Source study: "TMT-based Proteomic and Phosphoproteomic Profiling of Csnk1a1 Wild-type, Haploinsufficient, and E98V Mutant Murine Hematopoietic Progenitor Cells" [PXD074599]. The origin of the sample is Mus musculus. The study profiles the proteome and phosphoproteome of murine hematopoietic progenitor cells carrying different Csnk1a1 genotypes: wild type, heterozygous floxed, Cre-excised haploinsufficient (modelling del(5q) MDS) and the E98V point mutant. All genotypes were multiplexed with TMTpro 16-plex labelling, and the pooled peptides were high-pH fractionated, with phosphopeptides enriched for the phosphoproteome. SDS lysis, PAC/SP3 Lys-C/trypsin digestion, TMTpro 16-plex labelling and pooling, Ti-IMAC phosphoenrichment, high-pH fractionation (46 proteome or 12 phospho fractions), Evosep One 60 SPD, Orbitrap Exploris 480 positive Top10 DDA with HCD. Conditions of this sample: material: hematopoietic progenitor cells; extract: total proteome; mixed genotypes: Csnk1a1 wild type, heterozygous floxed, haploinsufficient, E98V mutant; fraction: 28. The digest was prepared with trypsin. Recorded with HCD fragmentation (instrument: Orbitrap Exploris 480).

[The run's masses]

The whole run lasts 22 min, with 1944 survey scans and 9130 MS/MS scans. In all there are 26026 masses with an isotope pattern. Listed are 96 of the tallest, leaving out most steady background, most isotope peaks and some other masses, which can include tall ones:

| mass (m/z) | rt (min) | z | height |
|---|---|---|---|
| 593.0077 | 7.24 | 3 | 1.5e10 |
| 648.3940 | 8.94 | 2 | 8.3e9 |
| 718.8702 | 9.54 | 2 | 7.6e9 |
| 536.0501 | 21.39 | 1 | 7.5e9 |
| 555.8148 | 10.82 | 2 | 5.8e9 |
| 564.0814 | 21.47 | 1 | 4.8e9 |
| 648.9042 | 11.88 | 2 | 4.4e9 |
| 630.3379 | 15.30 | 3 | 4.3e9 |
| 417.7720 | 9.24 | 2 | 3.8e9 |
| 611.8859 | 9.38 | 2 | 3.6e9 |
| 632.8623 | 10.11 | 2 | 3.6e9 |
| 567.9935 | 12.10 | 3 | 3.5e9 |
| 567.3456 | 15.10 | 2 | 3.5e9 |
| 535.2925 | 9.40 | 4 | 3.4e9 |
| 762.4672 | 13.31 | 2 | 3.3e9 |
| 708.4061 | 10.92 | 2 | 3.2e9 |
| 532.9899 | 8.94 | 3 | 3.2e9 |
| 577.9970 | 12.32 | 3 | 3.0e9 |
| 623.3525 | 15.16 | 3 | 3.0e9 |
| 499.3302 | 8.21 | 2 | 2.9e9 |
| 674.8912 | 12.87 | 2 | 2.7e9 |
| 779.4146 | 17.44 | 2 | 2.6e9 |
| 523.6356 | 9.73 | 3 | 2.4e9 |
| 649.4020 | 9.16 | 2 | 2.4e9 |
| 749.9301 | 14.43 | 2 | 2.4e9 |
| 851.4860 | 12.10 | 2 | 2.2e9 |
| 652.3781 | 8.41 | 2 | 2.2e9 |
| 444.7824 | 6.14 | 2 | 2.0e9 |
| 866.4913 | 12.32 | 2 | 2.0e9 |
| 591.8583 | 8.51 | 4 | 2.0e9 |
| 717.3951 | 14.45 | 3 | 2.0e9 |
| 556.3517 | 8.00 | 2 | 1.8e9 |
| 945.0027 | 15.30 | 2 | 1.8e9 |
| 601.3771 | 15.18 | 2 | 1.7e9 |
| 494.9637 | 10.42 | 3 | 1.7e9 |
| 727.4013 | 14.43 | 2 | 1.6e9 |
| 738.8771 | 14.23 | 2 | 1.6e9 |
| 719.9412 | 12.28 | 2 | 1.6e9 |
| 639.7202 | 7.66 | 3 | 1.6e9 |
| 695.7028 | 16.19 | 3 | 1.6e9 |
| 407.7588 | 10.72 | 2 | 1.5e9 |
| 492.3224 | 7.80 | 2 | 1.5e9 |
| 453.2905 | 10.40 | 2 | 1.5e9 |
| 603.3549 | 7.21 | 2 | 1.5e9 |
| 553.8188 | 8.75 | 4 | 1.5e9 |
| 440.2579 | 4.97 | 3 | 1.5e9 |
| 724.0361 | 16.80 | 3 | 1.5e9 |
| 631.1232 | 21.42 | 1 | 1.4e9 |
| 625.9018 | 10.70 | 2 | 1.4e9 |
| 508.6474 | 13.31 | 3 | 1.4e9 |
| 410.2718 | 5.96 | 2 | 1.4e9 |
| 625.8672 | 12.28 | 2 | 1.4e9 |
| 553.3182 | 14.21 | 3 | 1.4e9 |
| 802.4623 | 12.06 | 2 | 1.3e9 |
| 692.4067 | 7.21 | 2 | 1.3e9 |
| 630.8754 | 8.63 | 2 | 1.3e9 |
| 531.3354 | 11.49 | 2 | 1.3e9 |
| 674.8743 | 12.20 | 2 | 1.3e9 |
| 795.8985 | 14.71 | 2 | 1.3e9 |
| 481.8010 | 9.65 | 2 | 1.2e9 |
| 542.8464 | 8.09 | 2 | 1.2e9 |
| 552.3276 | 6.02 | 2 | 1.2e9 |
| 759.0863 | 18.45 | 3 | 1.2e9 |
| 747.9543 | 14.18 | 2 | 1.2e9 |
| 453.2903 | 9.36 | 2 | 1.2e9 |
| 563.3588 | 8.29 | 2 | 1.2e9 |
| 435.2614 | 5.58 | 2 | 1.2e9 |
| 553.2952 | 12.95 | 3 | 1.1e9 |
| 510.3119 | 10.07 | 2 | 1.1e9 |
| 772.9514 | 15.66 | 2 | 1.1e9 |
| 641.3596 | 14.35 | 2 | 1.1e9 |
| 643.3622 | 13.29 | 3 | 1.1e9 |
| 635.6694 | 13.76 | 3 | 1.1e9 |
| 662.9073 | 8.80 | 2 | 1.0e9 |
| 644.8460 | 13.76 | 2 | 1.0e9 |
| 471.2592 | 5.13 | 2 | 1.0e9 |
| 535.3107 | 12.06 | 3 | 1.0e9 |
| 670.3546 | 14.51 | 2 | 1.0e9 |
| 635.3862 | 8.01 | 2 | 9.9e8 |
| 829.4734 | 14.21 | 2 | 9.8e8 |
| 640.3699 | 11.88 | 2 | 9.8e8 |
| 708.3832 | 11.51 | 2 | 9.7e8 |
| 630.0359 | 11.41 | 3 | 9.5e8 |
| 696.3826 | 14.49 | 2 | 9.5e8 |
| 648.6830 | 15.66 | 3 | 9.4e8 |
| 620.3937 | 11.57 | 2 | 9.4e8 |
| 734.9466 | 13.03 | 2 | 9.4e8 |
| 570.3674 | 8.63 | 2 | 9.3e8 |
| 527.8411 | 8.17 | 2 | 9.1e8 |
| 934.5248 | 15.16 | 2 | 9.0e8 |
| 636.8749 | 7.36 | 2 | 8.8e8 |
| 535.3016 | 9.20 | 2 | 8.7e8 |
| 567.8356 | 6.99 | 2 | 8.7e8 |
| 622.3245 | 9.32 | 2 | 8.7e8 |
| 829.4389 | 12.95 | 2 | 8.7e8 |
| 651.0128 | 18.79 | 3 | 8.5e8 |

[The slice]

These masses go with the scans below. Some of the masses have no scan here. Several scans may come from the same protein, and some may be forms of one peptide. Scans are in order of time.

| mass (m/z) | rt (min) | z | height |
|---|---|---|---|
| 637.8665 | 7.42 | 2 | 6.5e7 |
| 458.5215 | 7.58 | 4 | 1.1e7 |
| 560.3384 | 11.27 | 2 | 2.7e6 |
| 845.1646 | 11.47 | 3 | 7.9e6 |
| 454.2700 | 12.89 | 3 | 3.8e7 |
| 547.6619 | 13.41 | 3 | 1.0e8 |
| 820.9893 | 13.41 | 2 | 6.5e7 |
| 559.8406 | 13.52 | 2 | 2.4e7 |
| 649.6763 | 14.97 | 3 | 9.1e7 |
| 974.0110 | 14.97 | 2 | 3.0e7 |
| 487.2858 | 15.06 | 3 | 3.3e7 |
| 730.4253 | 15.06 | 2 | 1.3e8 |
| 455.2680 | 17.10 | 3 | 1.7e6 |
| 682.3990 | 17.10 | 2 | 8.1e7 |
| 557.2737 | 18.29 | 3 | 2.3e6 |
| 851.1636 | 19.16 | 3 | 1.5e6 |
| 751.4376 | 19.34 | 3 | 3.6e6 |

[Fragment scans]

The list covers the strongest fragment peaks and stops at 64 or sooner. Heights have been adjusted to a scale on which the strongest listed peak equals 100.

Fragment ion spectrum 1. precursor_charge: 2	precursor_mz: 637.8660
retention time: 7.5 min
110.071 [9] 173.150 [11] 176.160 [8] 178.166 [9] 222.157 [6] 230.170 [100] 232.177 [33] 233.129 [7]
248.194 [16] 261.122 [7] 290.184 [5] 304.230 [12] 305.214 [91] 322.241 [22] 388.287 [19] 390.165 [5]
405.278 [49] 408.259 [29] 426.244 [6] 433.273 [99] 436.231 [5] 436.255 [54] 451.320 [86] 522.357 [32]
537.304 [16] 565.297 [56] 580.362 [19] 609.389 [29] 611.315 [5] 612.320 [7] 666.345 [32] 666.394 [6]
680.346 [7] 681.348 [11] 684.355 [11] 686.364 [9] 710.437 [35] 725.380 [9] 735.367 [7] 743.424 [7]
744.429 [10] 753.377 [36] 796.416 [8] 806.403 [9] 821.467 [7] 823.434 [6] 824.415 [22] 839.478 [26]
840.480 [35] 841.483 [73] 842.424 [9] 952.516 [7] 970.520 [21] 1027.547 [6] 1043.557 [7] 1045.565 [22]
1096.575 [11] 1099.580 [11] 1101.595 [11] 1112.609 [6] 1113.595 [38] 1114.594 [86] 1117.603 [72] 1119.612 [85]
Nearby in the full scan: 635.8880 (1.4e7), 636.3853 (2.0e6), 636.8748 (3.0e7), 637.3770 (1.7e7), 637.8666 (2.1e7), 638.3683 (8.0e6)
Call: no confident match

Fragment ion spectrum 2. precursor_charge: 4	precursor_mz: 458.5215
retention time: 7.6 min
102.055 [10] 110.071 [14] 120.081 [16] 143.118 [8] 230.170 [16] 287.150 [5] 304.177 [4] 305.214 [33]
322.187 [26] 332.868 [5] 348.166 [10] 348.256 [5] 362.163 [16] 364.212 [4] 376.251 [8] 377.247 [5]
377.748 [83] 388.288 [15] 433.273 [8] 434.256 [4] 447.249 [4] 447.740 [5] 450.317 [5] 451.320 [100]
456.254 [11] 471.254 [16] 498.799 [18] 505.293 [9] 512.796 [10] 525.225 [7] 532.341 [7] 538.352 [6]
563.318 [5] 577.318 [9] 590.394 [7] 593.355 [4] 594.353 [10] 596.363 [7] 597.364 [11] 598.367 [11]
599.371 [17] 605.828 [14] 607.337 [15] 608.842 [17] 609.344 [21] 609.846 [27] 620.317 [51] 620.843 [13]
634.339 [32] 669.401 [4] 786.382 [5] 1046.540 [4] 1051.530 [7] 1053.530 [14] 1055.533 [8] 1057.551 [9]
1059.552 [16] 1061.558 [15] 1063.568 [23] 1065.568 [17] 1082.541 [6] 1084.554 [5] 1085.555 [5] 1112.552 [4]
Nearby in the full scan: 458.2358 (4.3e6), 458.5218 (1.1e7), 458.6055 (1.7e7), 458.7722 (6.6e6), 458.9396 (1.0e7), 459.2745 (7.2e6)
Call: (tmtpro)-EHRPSLEGGLK(tmtpro), very strong
From: Chromodomain-helicase-DNA-binding protein 1 (Chd1, P40201)
Peak assignments: Imm-E at 102.055, Imm-H at 110.071, tag ion at 305.214, b3++ at 364.212, b1+ at 434.256, b5-H2O++ at 447.249, b5-NH3++ at 447.740, y1+ at 451.320, b5++ at 456.254, b6++ at 512.796, b7++ at 577.318, b8++ at 605.828, b9++ at 634.339

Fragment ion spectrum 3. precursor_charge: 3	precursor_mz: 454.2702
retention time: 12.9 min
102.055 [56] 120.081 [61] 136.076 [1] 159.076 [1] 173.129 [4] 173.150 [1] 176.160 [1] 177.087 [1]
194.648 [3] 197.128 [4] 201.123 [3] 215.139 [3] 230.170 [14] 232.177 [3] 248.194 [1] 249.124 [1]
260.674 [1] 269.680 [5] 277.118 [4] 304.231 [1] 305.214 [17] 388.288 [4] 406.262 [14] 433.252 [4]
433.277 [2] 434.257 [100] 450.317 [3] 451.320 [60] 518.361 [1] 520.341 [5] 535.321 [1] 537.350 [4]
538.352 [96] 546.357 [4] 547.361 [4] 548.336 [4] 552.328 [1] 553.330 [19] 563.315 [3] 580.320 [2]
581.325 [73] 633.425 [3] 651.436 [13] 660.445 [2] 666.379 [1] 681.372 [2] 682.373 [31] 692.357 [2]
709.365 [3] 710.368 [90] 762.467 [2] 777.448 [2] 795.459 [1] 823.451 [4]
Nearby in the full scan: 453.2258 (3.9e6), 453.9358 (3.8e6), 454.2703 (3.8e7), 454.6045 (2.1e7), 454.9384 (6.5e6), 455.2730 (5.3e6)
Call: (tmtpro)-TSDTLSK(tmtpro) via the M+1 peak, weak
Peak assignments: internal-LS-CO at 173.129, internal-TL-H2O at 197.128, internal-LS at 201.123, internal-TL at 215.139, y2-H2O++ at 260.674, y2++ at 269.680, tag ion at 305.214, b1+ at 406.262, y5++ at 434.257, y1+ at 451.320, y2-H2O+ at 520.341, y2+ at 538.352, y3-H2O+ at 633.425, y3+ at 651.436, a4+ at 681.372, a4+ M+1 at 682.373, b4+ at 709.365, b4+ M+1 at 710.368

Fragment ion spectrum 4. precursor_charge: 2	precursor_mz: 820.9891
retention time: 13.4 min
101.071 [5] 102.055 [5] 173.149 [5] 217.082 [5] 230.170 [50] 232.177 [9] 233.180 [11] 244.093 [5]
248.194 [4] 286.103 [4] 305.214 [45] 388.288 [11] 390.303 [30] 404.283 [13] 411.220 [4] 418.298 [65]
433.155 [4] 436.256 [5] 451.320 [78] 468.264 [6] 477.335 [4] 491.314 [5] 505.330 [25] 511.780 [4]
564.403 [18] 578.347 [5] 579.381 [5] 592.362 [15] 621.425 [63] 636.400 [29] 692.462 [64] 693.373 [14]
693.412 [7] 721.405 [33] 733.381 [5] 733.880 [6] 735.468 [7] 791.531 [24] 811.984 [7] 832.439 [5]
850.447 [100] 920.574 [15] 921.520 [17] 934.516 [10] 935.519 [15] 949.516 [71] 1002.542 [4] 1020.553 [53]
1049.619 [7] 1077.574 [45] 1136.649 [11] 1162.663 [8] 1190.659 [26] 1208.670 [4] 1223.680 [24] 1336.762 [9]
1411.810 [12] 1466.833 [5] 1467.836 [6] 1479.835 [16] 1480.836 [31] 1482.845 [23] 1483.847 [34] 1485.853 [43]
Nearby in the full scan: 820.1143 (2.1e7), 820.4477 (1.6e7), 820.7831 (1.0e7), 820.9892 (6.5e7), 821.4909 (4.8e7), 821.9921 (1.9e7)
Call: (tmtpro)-LSSEEVAGLK(tmtpro), very strong
From: tRNA (uracil-5-)-methyltransferase homolog A (Trmt2a, Q8BNV1)
Peak assignments: Imm-E at 102.055, internal-SE at 217.082, tag ion at 305.214, a1+ at 390.303, b1+ at 418.298, internal-SSEE at 433.155, y1+ at 451.320, a2+ at 477.335, b2+ at 505.330, y2+ at 564.403, b3+ at 592.362, y3+ at 621.425, y4+ at 692.462, a4+ at 693.412, b4+ at 721.405, y5+ at 791.531, prec-H2O++ at 811.984, b5-H2O+ at 832.439, b5+ at 850.447, y6+ at 920.574, a6+ at 921.520, b6+ at 949.516, b7-H2O+ at 1002.542, b7+ at 1020.553, y7+ at 1049.619, b8+ at 1077.574, y8+ at 1136.649, a9+ at 1162.663, b9+ at 1190.659, y9+ at 1223.680

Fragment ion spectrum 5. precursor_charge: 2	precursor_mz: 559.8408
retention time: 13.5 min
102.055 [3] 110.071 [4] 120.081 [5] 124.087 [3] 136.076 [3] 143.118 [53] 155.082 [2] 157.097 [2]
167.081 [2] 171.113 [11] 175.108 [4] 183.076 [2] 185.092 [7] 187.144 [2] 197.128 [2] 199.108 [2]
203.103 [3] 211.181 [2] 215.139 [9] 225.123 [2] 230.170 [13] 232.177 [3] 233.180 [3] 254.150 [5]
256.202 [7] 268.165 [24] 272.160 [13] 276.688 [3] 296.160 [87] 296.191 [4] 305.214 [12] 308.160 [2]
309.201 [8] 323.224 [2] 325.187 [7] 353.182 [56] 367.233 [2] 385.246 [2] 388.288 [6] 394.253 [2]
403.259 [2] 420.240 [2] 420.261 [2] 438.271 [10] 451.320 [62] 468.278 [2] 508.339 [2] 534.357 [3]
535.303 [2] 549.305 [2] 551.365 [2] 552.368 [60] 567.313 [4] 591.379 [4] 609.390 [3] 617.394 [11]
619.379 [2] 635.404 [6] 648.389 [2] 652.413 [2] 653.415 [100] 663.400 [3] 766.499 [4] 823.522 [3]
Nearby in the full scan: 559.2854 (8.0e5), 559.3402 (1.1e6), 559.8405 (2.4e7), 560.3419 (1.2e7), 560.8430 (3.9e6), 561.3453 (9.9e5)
Call: (ac)-IAQLAEK(tmtpro), strong
From: MutS protein homolog 4 (Msh4, Q99MT2)
Peak assignments: Imm-E at 102.055, tag ion at 305.214, y1+ at 451.320, b4+ at 468.278

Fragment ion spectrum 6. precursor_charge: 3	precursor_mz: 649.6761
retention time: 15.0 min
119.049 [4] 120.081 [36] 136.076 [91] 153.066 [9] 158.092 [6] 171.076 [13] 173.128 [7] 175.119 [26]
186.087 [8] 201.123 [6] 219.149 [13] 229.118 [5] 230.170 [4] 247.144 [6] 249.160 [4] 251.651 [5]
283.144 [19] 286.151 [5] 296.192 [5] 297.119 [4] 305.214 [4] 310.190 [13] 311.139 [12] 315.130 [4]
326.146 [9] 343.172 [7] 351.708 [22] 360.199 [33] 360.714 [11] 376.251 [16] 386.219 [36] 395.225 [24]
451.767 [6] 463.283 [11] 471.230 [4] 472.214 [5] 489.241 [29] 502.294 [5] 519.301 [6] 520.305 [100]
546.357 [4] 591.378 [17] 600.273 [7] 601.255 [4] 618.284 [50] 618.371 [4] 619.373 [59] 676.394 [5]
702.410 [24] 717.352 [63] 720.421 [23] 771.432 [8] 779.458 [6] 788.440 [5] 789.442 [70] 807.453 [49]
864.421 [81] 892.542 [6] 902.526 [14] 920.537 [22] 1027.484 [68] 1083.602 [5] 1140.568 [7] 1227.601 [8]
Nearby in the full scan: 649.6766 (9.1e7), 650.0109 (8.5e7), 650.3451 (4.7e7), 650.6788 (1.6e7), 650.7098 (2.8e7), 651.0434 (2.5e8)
Call: (tmtpro)-ASGVTSLYFVEEGQR, very strong
From: tRNA (uracil-5-)-methyltransferase homolog A (Trmt2a, Q8BNV1)
Peak assignments: Imm-F at 120.081, Imm-Y at 136.076, y1-NH3+ at 158.092, internal-VT-CO at 173.128, y1+ at 175.119, internal-GQ at 186.087, internal-VT at 201.123, internal-FV-CO at 219.149, internal-VE at 229.118, internal-FV at 247.144, internal-YF-CO at 283.144, y2-NH3+ at 286.151, internal-EGQ-H2O at 297.119, tag ion at 305.214, internal-YF at 311.139, internal-EGQ at 315.130, y3-NH3+ at 343.172, y3+ at 360.199, b1+ at 376.251, b2+ at 463.283, y4-H2O+ at 471.230, y4-NH3+ at 472.214, y4+ at 489.241, b3-H2O+ at 502.294, b3+ at 520.305, a4+ at 591.378, y5-H2O+ at 600.273, y5-NH3+ at 601.255, y5+ at 618.284, b4+ at 619.373, b5-H2O+ at 702.410, y6+ at 717.352, b5+ at 720.421, a6+ at 779.458, b6-H2O+ at 789.442, b6+ at 807.453, y7+ at 864.421, a7+ at 892.542, b7-H2O+ at 902.526, b7+ at 920.537, y8+ at 1027.484, b8+ at 1083.602, y9+ at 1140.568, y10+ at 1227.601

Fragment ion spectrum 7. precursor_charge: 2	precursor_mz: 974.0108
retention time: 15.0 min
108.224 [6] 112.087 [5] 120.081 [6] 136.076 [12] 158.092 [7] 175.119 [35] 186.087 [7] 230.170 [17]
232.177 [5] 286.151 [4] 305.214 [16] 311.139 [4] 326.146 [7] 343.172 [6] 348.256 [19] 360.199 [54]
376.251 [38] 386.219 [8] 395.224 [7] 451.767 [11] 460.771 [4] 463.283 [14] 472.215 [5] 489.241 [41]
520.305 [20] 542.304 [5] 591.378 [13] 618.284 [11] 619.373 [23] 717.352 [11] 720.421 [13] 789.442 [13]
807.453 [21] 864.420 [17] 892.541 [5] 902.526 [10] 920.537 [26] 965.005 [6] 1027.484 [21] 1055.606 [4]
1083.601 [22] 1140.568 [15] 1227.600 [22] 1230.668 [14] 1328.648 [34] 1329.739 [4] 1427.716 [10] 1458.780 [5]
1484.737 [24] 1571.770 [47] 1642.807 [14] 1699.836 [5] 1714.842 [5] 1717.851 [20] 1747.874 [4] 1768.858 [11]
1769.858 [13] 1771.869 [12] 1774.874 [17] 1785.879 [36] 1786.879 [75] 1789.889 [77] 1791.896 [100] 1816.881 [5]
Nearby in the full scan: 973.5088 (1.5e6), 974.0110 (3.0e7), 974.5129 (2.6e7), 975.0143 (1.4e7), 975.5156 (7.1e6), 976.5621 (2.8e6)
The same neutral mass as scan 6, in a different charge state and at about the same time. The peaks in common include scan 6's y3+, y4+, y5+, y6+, y7+, y8+, y9+ and y10+.
Call: (tmtpro)-ASGVTSLYFVEEGQR, very strong
From: tRNA (uracil-5-)-methyltransferase homolog A (Trmt2a, Q8BNV1)
Peak assignments: Imm-R-NH3 at 112.087, Imm-F at 120.081, Imm-Y at 136.076, y1-NH3+ at 158.092, y1+ at 175.119, internal-GQ at 186.087, y2-NH3+ at 286.151, tag ion at 305.214, internal-YF at 311.139, y3-NH3+ at 343.172, a1+ at 348.256, y3+ at 360.199, b1+ at 376.251, b2+ at 463.283, y4-NH3+ at 472.215, y4+ at 489.241, b3+ at 520.305, a4+ at 591.378, y5+ at 618.284, b4+ at 619.373, y6+ at 717.352, b5+ at 720.421, b6-H2O+ at 789.442, b6+ at 807.453, y7+ at 864.420, a7+ at 892.541, b7-H2O+ at 902.526, b7+ at 920.537, prec-H2O++ at 965.005, y8+ at 1027.484, a8+ at 1055.606, b8+ at 1083.601, y9+ at 1140.568, y10+ at 1227.600, b9+ at 1230.668, y11+ at 1328.648, b10+ at 1329.739, y12+ at 1427.716, b11+ at 1458.780, y13+ at 1484.737, y14+ at 1571.770

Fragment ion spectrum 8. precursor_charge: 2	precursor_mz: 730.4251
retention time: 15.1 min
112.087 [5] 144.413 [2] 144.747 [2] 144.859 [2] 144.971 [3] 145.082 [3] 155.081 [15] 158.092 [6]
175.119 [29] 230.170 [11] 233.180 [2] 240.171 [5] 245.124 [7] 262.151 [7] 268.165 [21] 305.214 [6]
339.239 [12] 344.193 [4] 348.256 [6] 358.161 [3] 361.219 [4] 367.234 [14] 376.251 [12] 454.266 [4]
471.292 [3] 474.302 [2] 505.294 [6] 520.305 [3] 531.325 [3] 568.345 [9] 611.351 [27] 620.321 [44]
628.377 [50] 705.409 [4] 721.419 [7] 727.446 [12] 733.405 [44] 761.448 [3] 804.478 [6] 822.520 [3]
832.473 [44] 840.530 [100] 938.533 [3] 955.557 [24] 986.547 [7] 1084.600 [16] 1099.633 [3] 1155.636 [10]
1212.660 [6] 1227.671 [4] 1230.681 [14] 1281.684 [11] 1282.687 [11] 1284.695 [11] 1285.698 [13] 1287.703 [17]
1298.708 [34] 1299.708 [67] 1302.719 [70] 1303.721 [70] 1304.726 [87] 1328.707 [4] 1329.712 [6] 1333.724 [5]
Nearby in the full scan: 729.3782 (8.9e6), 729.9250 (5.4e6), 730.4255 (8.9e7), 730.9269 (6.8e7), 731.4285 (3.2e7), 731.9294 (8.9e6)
Call: (tmtpro)-AEDLVPGLVSR, very strong
From: tRNA (uracil-5-)-methyltransferase homolog A (Trmt2a, Q8BNV1)
Peak assignments: Imm-R-NH3 at 112.087, internal-PG at 155.081, y1-NH3+ at 158.092, y1+ at 175.119, y2-NH3+ at 245.124, y2+ at 262.151, internal-PGL at 268.165, tag ion at 305.214, y3-NH3+ at 344.193, a1+ at 348.256, internal-EDL at 358.161, y3+ at 361.219, internal-LVPG at 367.234, b1+ at 376.251, internal-PGLVS at 454.266, y4+ at 474.302, b2+ at 505.294, y5+ at 531.325, y6-NH3+ at 611.351, b3+ at 620.321, y6+ at 628.377, a4+ at 705.409, prec-H2O++ at 721.419, y7+ at 727.446, b4+ at 733.405, a5+ at 804.478, y8-H2O+ at 822.520, b5+ at 832.473, y8+ at 840.530, y9-NH3+ at 938.533, y9+ at 955.557, b7+ at 986.547, y10+ at 1084.600, b8+ at 1099.633

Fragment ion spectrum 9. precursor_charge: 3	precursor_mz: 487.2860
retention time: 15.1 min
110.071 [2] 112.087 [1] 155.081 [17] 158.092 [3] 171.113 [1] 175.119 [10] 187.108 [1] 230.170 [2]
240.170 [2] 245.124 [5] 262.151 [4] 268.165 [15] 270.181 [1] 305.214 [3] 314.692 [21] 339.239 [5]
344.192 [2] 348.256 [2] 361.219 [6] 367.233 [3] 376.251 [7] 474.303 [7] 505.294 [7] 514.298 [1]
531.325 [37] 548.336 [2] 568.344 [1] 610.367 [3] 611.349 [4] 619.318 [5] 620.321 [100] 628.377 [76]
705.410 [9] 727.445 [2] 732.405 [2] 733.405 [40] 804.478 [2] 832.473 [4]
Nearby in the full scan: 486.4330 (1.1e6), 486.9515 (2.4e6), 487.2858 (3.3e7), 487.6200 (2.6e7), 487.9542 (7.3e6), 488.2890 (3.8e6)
Same neutral mass as scan 8, at another charge and at about the same time. Recurring here: that scan's b5+, y1+, y2+, y3+, y4+, y5+, y6+ and y7+.
Call: (tmtpro)-AEDLVPGLVSR, very strong
From: tRNA (uracil-5-)-methyltransferase homolog A (Trmt2a, Q8BNV1)
Peak assignments: Imm-R-NH3 at 112.087, internal-PG at 155.081, y1-NH3+ at 158.092, internal-GL at 171.113, y1+ at 175.119, internal-VS at 187.108, y2-NH3+ at 245.124, y2+ at 262.151, internal-PGL at 268.165, internal-GLV at 270.181, tag ion at 305.214, y6++ at 314.692, y3-NH3+ at 344.192, a1+ at 348.256, y3+ at 361.219, internal-LVPG at 367.233, b1+ at 376.251, y4+ at 474.303, b2+ at 505.294, y5-NH3+ at 514.298, y5+ at 531.325, y6-H2O+ at 610.367, y6-NH3+ at 611.349, b3+ at 620.321, y6+ at 628.377, a4+ at 705.410, y7+ at 727.445, b4+ at 733.405, a5+ at 804.478, b5+ at 832.473

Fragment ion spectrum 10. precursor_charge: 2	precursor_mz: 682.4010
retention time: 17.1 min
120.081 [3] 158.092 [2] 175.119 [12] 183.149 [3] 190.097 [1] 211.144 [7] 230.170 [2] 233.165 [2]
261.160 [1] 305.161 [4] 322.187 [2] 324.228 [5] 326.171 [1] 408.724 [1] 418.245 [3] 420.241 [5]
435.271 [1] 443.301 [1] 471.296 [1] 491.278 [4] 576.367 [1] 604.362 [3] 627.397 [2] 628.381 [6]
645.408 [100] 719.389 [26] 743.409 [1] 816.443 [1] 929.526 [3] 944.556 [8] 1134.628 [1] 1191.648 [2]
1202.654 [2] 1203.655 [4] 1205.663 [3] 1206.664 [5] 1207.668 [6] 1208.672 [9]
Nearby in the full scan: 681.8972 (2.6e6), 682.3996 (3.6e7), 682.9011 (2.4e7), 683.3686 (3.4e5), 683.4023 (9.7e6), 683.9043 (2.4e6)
Call: (tmtpro)-DAIDPLLFR, very strong
From: Bromodomain adjacent to zinc finger domain protein 1A (Baz1a, O88379)
Peak assignments: Imm-F at 120.081, y1-NH3+ at 158.092, y1+ at 175.119, internal-PL-CO at 183.149, internal-PL at 211.144, internal-LF-CO at 233.165, internal-LF at 261.160, y2-NH3+ at 305.161, y2+ at 322.187, internal-PLL at 324.228, internal-IDP at 326.171, y3-NH3+ at 418.245, b1+ at 420.241, y3+ at 435.271, internal-PLLF at 471.296, b2+ at 491.278, a3+ at 576.367, b3+ at 604.362, y5-NH3+ at 628.381, y5+ at 645.408, b4+ at 719.389, y6-NH3+ at 743.409, b5+ at 816.443, b6+ at 929.526, y8+ at 944.556

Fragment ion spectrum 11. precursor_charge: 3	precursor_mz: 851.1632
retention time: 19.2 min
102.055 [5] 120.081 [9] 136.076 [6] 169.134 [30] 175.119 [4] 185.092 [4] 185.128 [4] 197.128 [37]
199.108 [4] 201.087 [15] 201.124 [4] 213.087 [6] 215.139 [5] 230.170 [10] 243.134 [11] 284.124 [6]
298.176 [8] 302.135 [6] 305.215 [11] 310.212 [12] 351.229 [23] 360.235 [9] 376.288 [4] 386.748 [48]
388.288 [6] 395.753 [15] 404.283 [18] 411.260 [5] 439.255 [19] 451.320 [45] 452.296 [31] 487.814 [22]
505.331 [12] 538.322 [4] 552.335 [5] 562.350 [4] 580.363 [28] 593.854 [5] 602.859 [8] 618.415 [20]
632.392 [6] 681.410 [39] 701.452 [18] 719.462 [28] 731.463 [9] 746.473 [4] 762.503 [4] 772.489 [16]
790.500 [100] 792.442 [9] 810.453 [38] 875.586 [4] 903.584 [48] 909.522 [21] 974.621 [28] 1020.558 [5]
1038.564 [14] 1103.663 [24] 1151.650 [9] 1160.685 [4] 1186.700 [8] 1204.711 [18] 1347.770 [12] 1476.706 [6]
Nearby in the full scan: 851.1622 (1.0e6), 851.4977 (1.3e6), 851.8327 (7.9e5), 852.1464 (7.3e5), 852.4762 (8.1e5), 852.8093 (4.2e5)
Call: (tmtpro)-VTLTAIAETPVIEVETEK(tmtpro), very strong
From: Centrosomal protein 192 (Cep192, E9Q4Y4)
Peak assignments: Imm-E at 102.055, internal-PV-CO at 169.134, internal-AI at 185.128, internal-PV at 197.128, internal-TP at 199.108, internal-AE at 201.087, internal-TL at 215.139, internal-IE at 243.134, internal-AET-H2O at 284.124, internal-TPV at 298.176, internal-AET at 302.135, tag ion at 305.215, internal-PVI at 310.212, a1+ at 376.288, b1+ at 404.283, internal-TPVI at 411.260, internal-PVIE at 439.255, y1+ at 451.320, b2+ at 505.331, internal-PVIEV at 538.322, y2-H2O+ at 562.350, y2+ at 580.363, b3+ at 618.415, y3+ at 681.410, b4-H2O+ at 701.452, b4+ at 719.462, a5+ at 762.503, b5-H2O+ at 772.489, b5+ at 790.500, y4-H2O+ at 792.442, y4+ at 810.453, a6+ at 875.586, b6+ at 903.584, y5+ at 909.522, b7+ at 974.621, y6-H2O+ at 1020.558, y6+ at 1038.564, b8+ at 1103.663, y7+ at 1151.650, b9-H2O+ at 1186.700, b9+ at 1204.711, y9+ at 1347.770

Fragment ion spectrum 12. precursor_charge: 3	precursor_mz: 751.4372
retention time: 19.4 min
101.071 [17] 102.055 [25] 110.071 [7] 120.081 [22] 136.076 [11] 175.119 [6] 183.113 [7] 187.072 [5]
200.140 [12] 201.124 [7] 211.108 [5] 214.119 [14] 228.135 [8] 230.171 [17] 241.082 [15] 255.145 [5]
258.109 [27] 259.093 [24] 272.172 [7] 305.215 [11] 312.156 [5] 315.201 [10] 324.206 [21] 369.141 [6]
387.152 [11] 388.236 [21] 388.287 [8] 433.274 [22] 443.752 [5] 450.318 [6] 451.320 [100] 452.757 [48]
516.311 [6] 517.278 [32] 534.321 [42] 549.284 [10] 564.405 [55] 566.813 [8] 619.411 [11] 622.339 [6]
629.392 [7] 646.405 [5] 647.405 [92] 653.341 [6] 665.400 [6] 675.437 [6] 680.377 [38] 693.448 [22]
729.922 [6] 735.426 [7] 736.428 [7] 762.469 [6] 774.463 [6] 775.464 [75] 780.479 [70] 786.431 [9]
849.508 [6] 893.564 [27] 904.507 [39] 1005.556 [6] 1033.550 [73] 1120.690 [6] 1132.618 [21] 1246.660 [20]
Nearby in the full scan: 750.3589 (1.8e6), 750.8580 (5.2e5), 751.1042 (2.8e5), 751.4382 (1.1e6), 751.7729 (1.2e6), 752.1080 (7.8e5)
Call: (tmtpro)-QTLQEEVNLLSELK(tmtpro), very strong
From: Centromere-associated protein E (Cenpe, Q6RT24)
Peak assignments: Imm-Q at 101.071, Imm-E at 102.055, internal-LS-H2O at 183.113, internal-NL-CO at 200.140, internal-LS at 201.124, internal-VN at 214.119, internal-NL at 228.135, internal-EE-H2O at 241.082, internal-QE at 258.109, internal-EE at 259.093, tag ion at 305.215, internal-QEE-H2O at 369.141, internal-QEE at 387.152, b1+ at 433.274, y1+ at 451.320, b2-H2O+ at 516.311, b2+ at 534.321, y2+ at 564.405, a3+ at 619.411, b3-H2O+ at 629.392, b3+ at 647.405, y3-H2O+ at 675.437, y3+ at 693.448, y4-H2O+ at 762.469, b4+ at 775.464, y4+ at 780.479, y5+ at 893.564, b5+ at 904.507, a6+ at 1005.556, b6+ at 1033.550, y7+ at 1120.690, b7+ at 1132.618, b8+ at 1246.660

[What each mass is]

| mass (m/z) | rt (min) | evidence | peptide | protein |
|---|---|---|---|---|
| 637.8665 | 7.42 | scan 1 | unlabelled | - |
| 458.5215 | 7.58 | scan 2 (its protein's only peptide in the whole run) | (tmtpro)-EHRPSLEGGLK(tmtpro) | Chd1 (rests on one peptide) |
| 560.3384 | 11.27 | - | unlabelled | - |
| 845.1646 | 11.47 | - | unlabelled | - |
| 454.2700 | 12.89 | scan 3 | (tmtpro)-TSDTLSK(tmtpro) via the M+1 peak (uncertain) | - |
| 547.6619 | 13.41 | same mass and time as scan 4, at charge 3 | (tmtpro)-LSSEEVAGLK(tmtpro) | Trmt2a |
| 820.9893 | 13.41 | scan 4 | (tmtpro)-LSSEEVAGLK(tmtpro) | Trmt2a |
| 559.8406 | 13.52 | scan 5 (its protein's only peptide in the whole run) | (ac)-IAQLAEK(tmtpro) | Msh4 (rests on one peptide) |
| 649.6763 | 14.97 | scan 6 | (tmtpro)-ASGVTSLYFVEEGQR | Trmt2a |
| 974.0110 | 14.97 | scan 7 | (tmtpro)-ASGVTSLYFVEEGQR | Trmt2a |
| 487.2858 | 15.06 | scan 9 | (tmtpro)-AEDLVPGLVSR | Trmt2a |
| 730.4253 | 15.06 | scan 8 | (tmtpro)-AEDLVPGLVSR | Trmt2a |
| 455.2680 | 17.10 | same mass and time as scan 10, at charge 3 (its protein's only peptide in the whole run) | (tmtpro)-DAIDPLLFR | Baz1a (rests on one peptide) |
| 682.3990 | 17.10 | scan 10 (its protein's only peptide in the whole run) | (tmtpro)-DAIDPLLFR | Baz1a (rests on one peptide) |
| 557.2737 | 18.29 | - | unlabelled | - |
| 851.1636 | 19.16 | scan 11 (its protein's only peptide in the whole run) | (tmtpro)-VTLTAIAETPVIEVETEK(tmtpro) | Cep192 (rests on one peptide) |
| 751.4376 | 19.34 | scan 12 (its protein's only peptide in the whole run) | (tmtpro)-QTLQEEVNLLSELK(tmtpro) | Cenpe (rests on one peptide) |

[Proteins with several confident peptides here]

- Scans 4, 6, 7, 8 and 9: 3 peptides of tRNA (uracil-5-)-methyltransferase homolog A (Trmt2a, Q8BNV1). These scans cover residues 327-336, 350-364 and 479-489 of its 613 residues.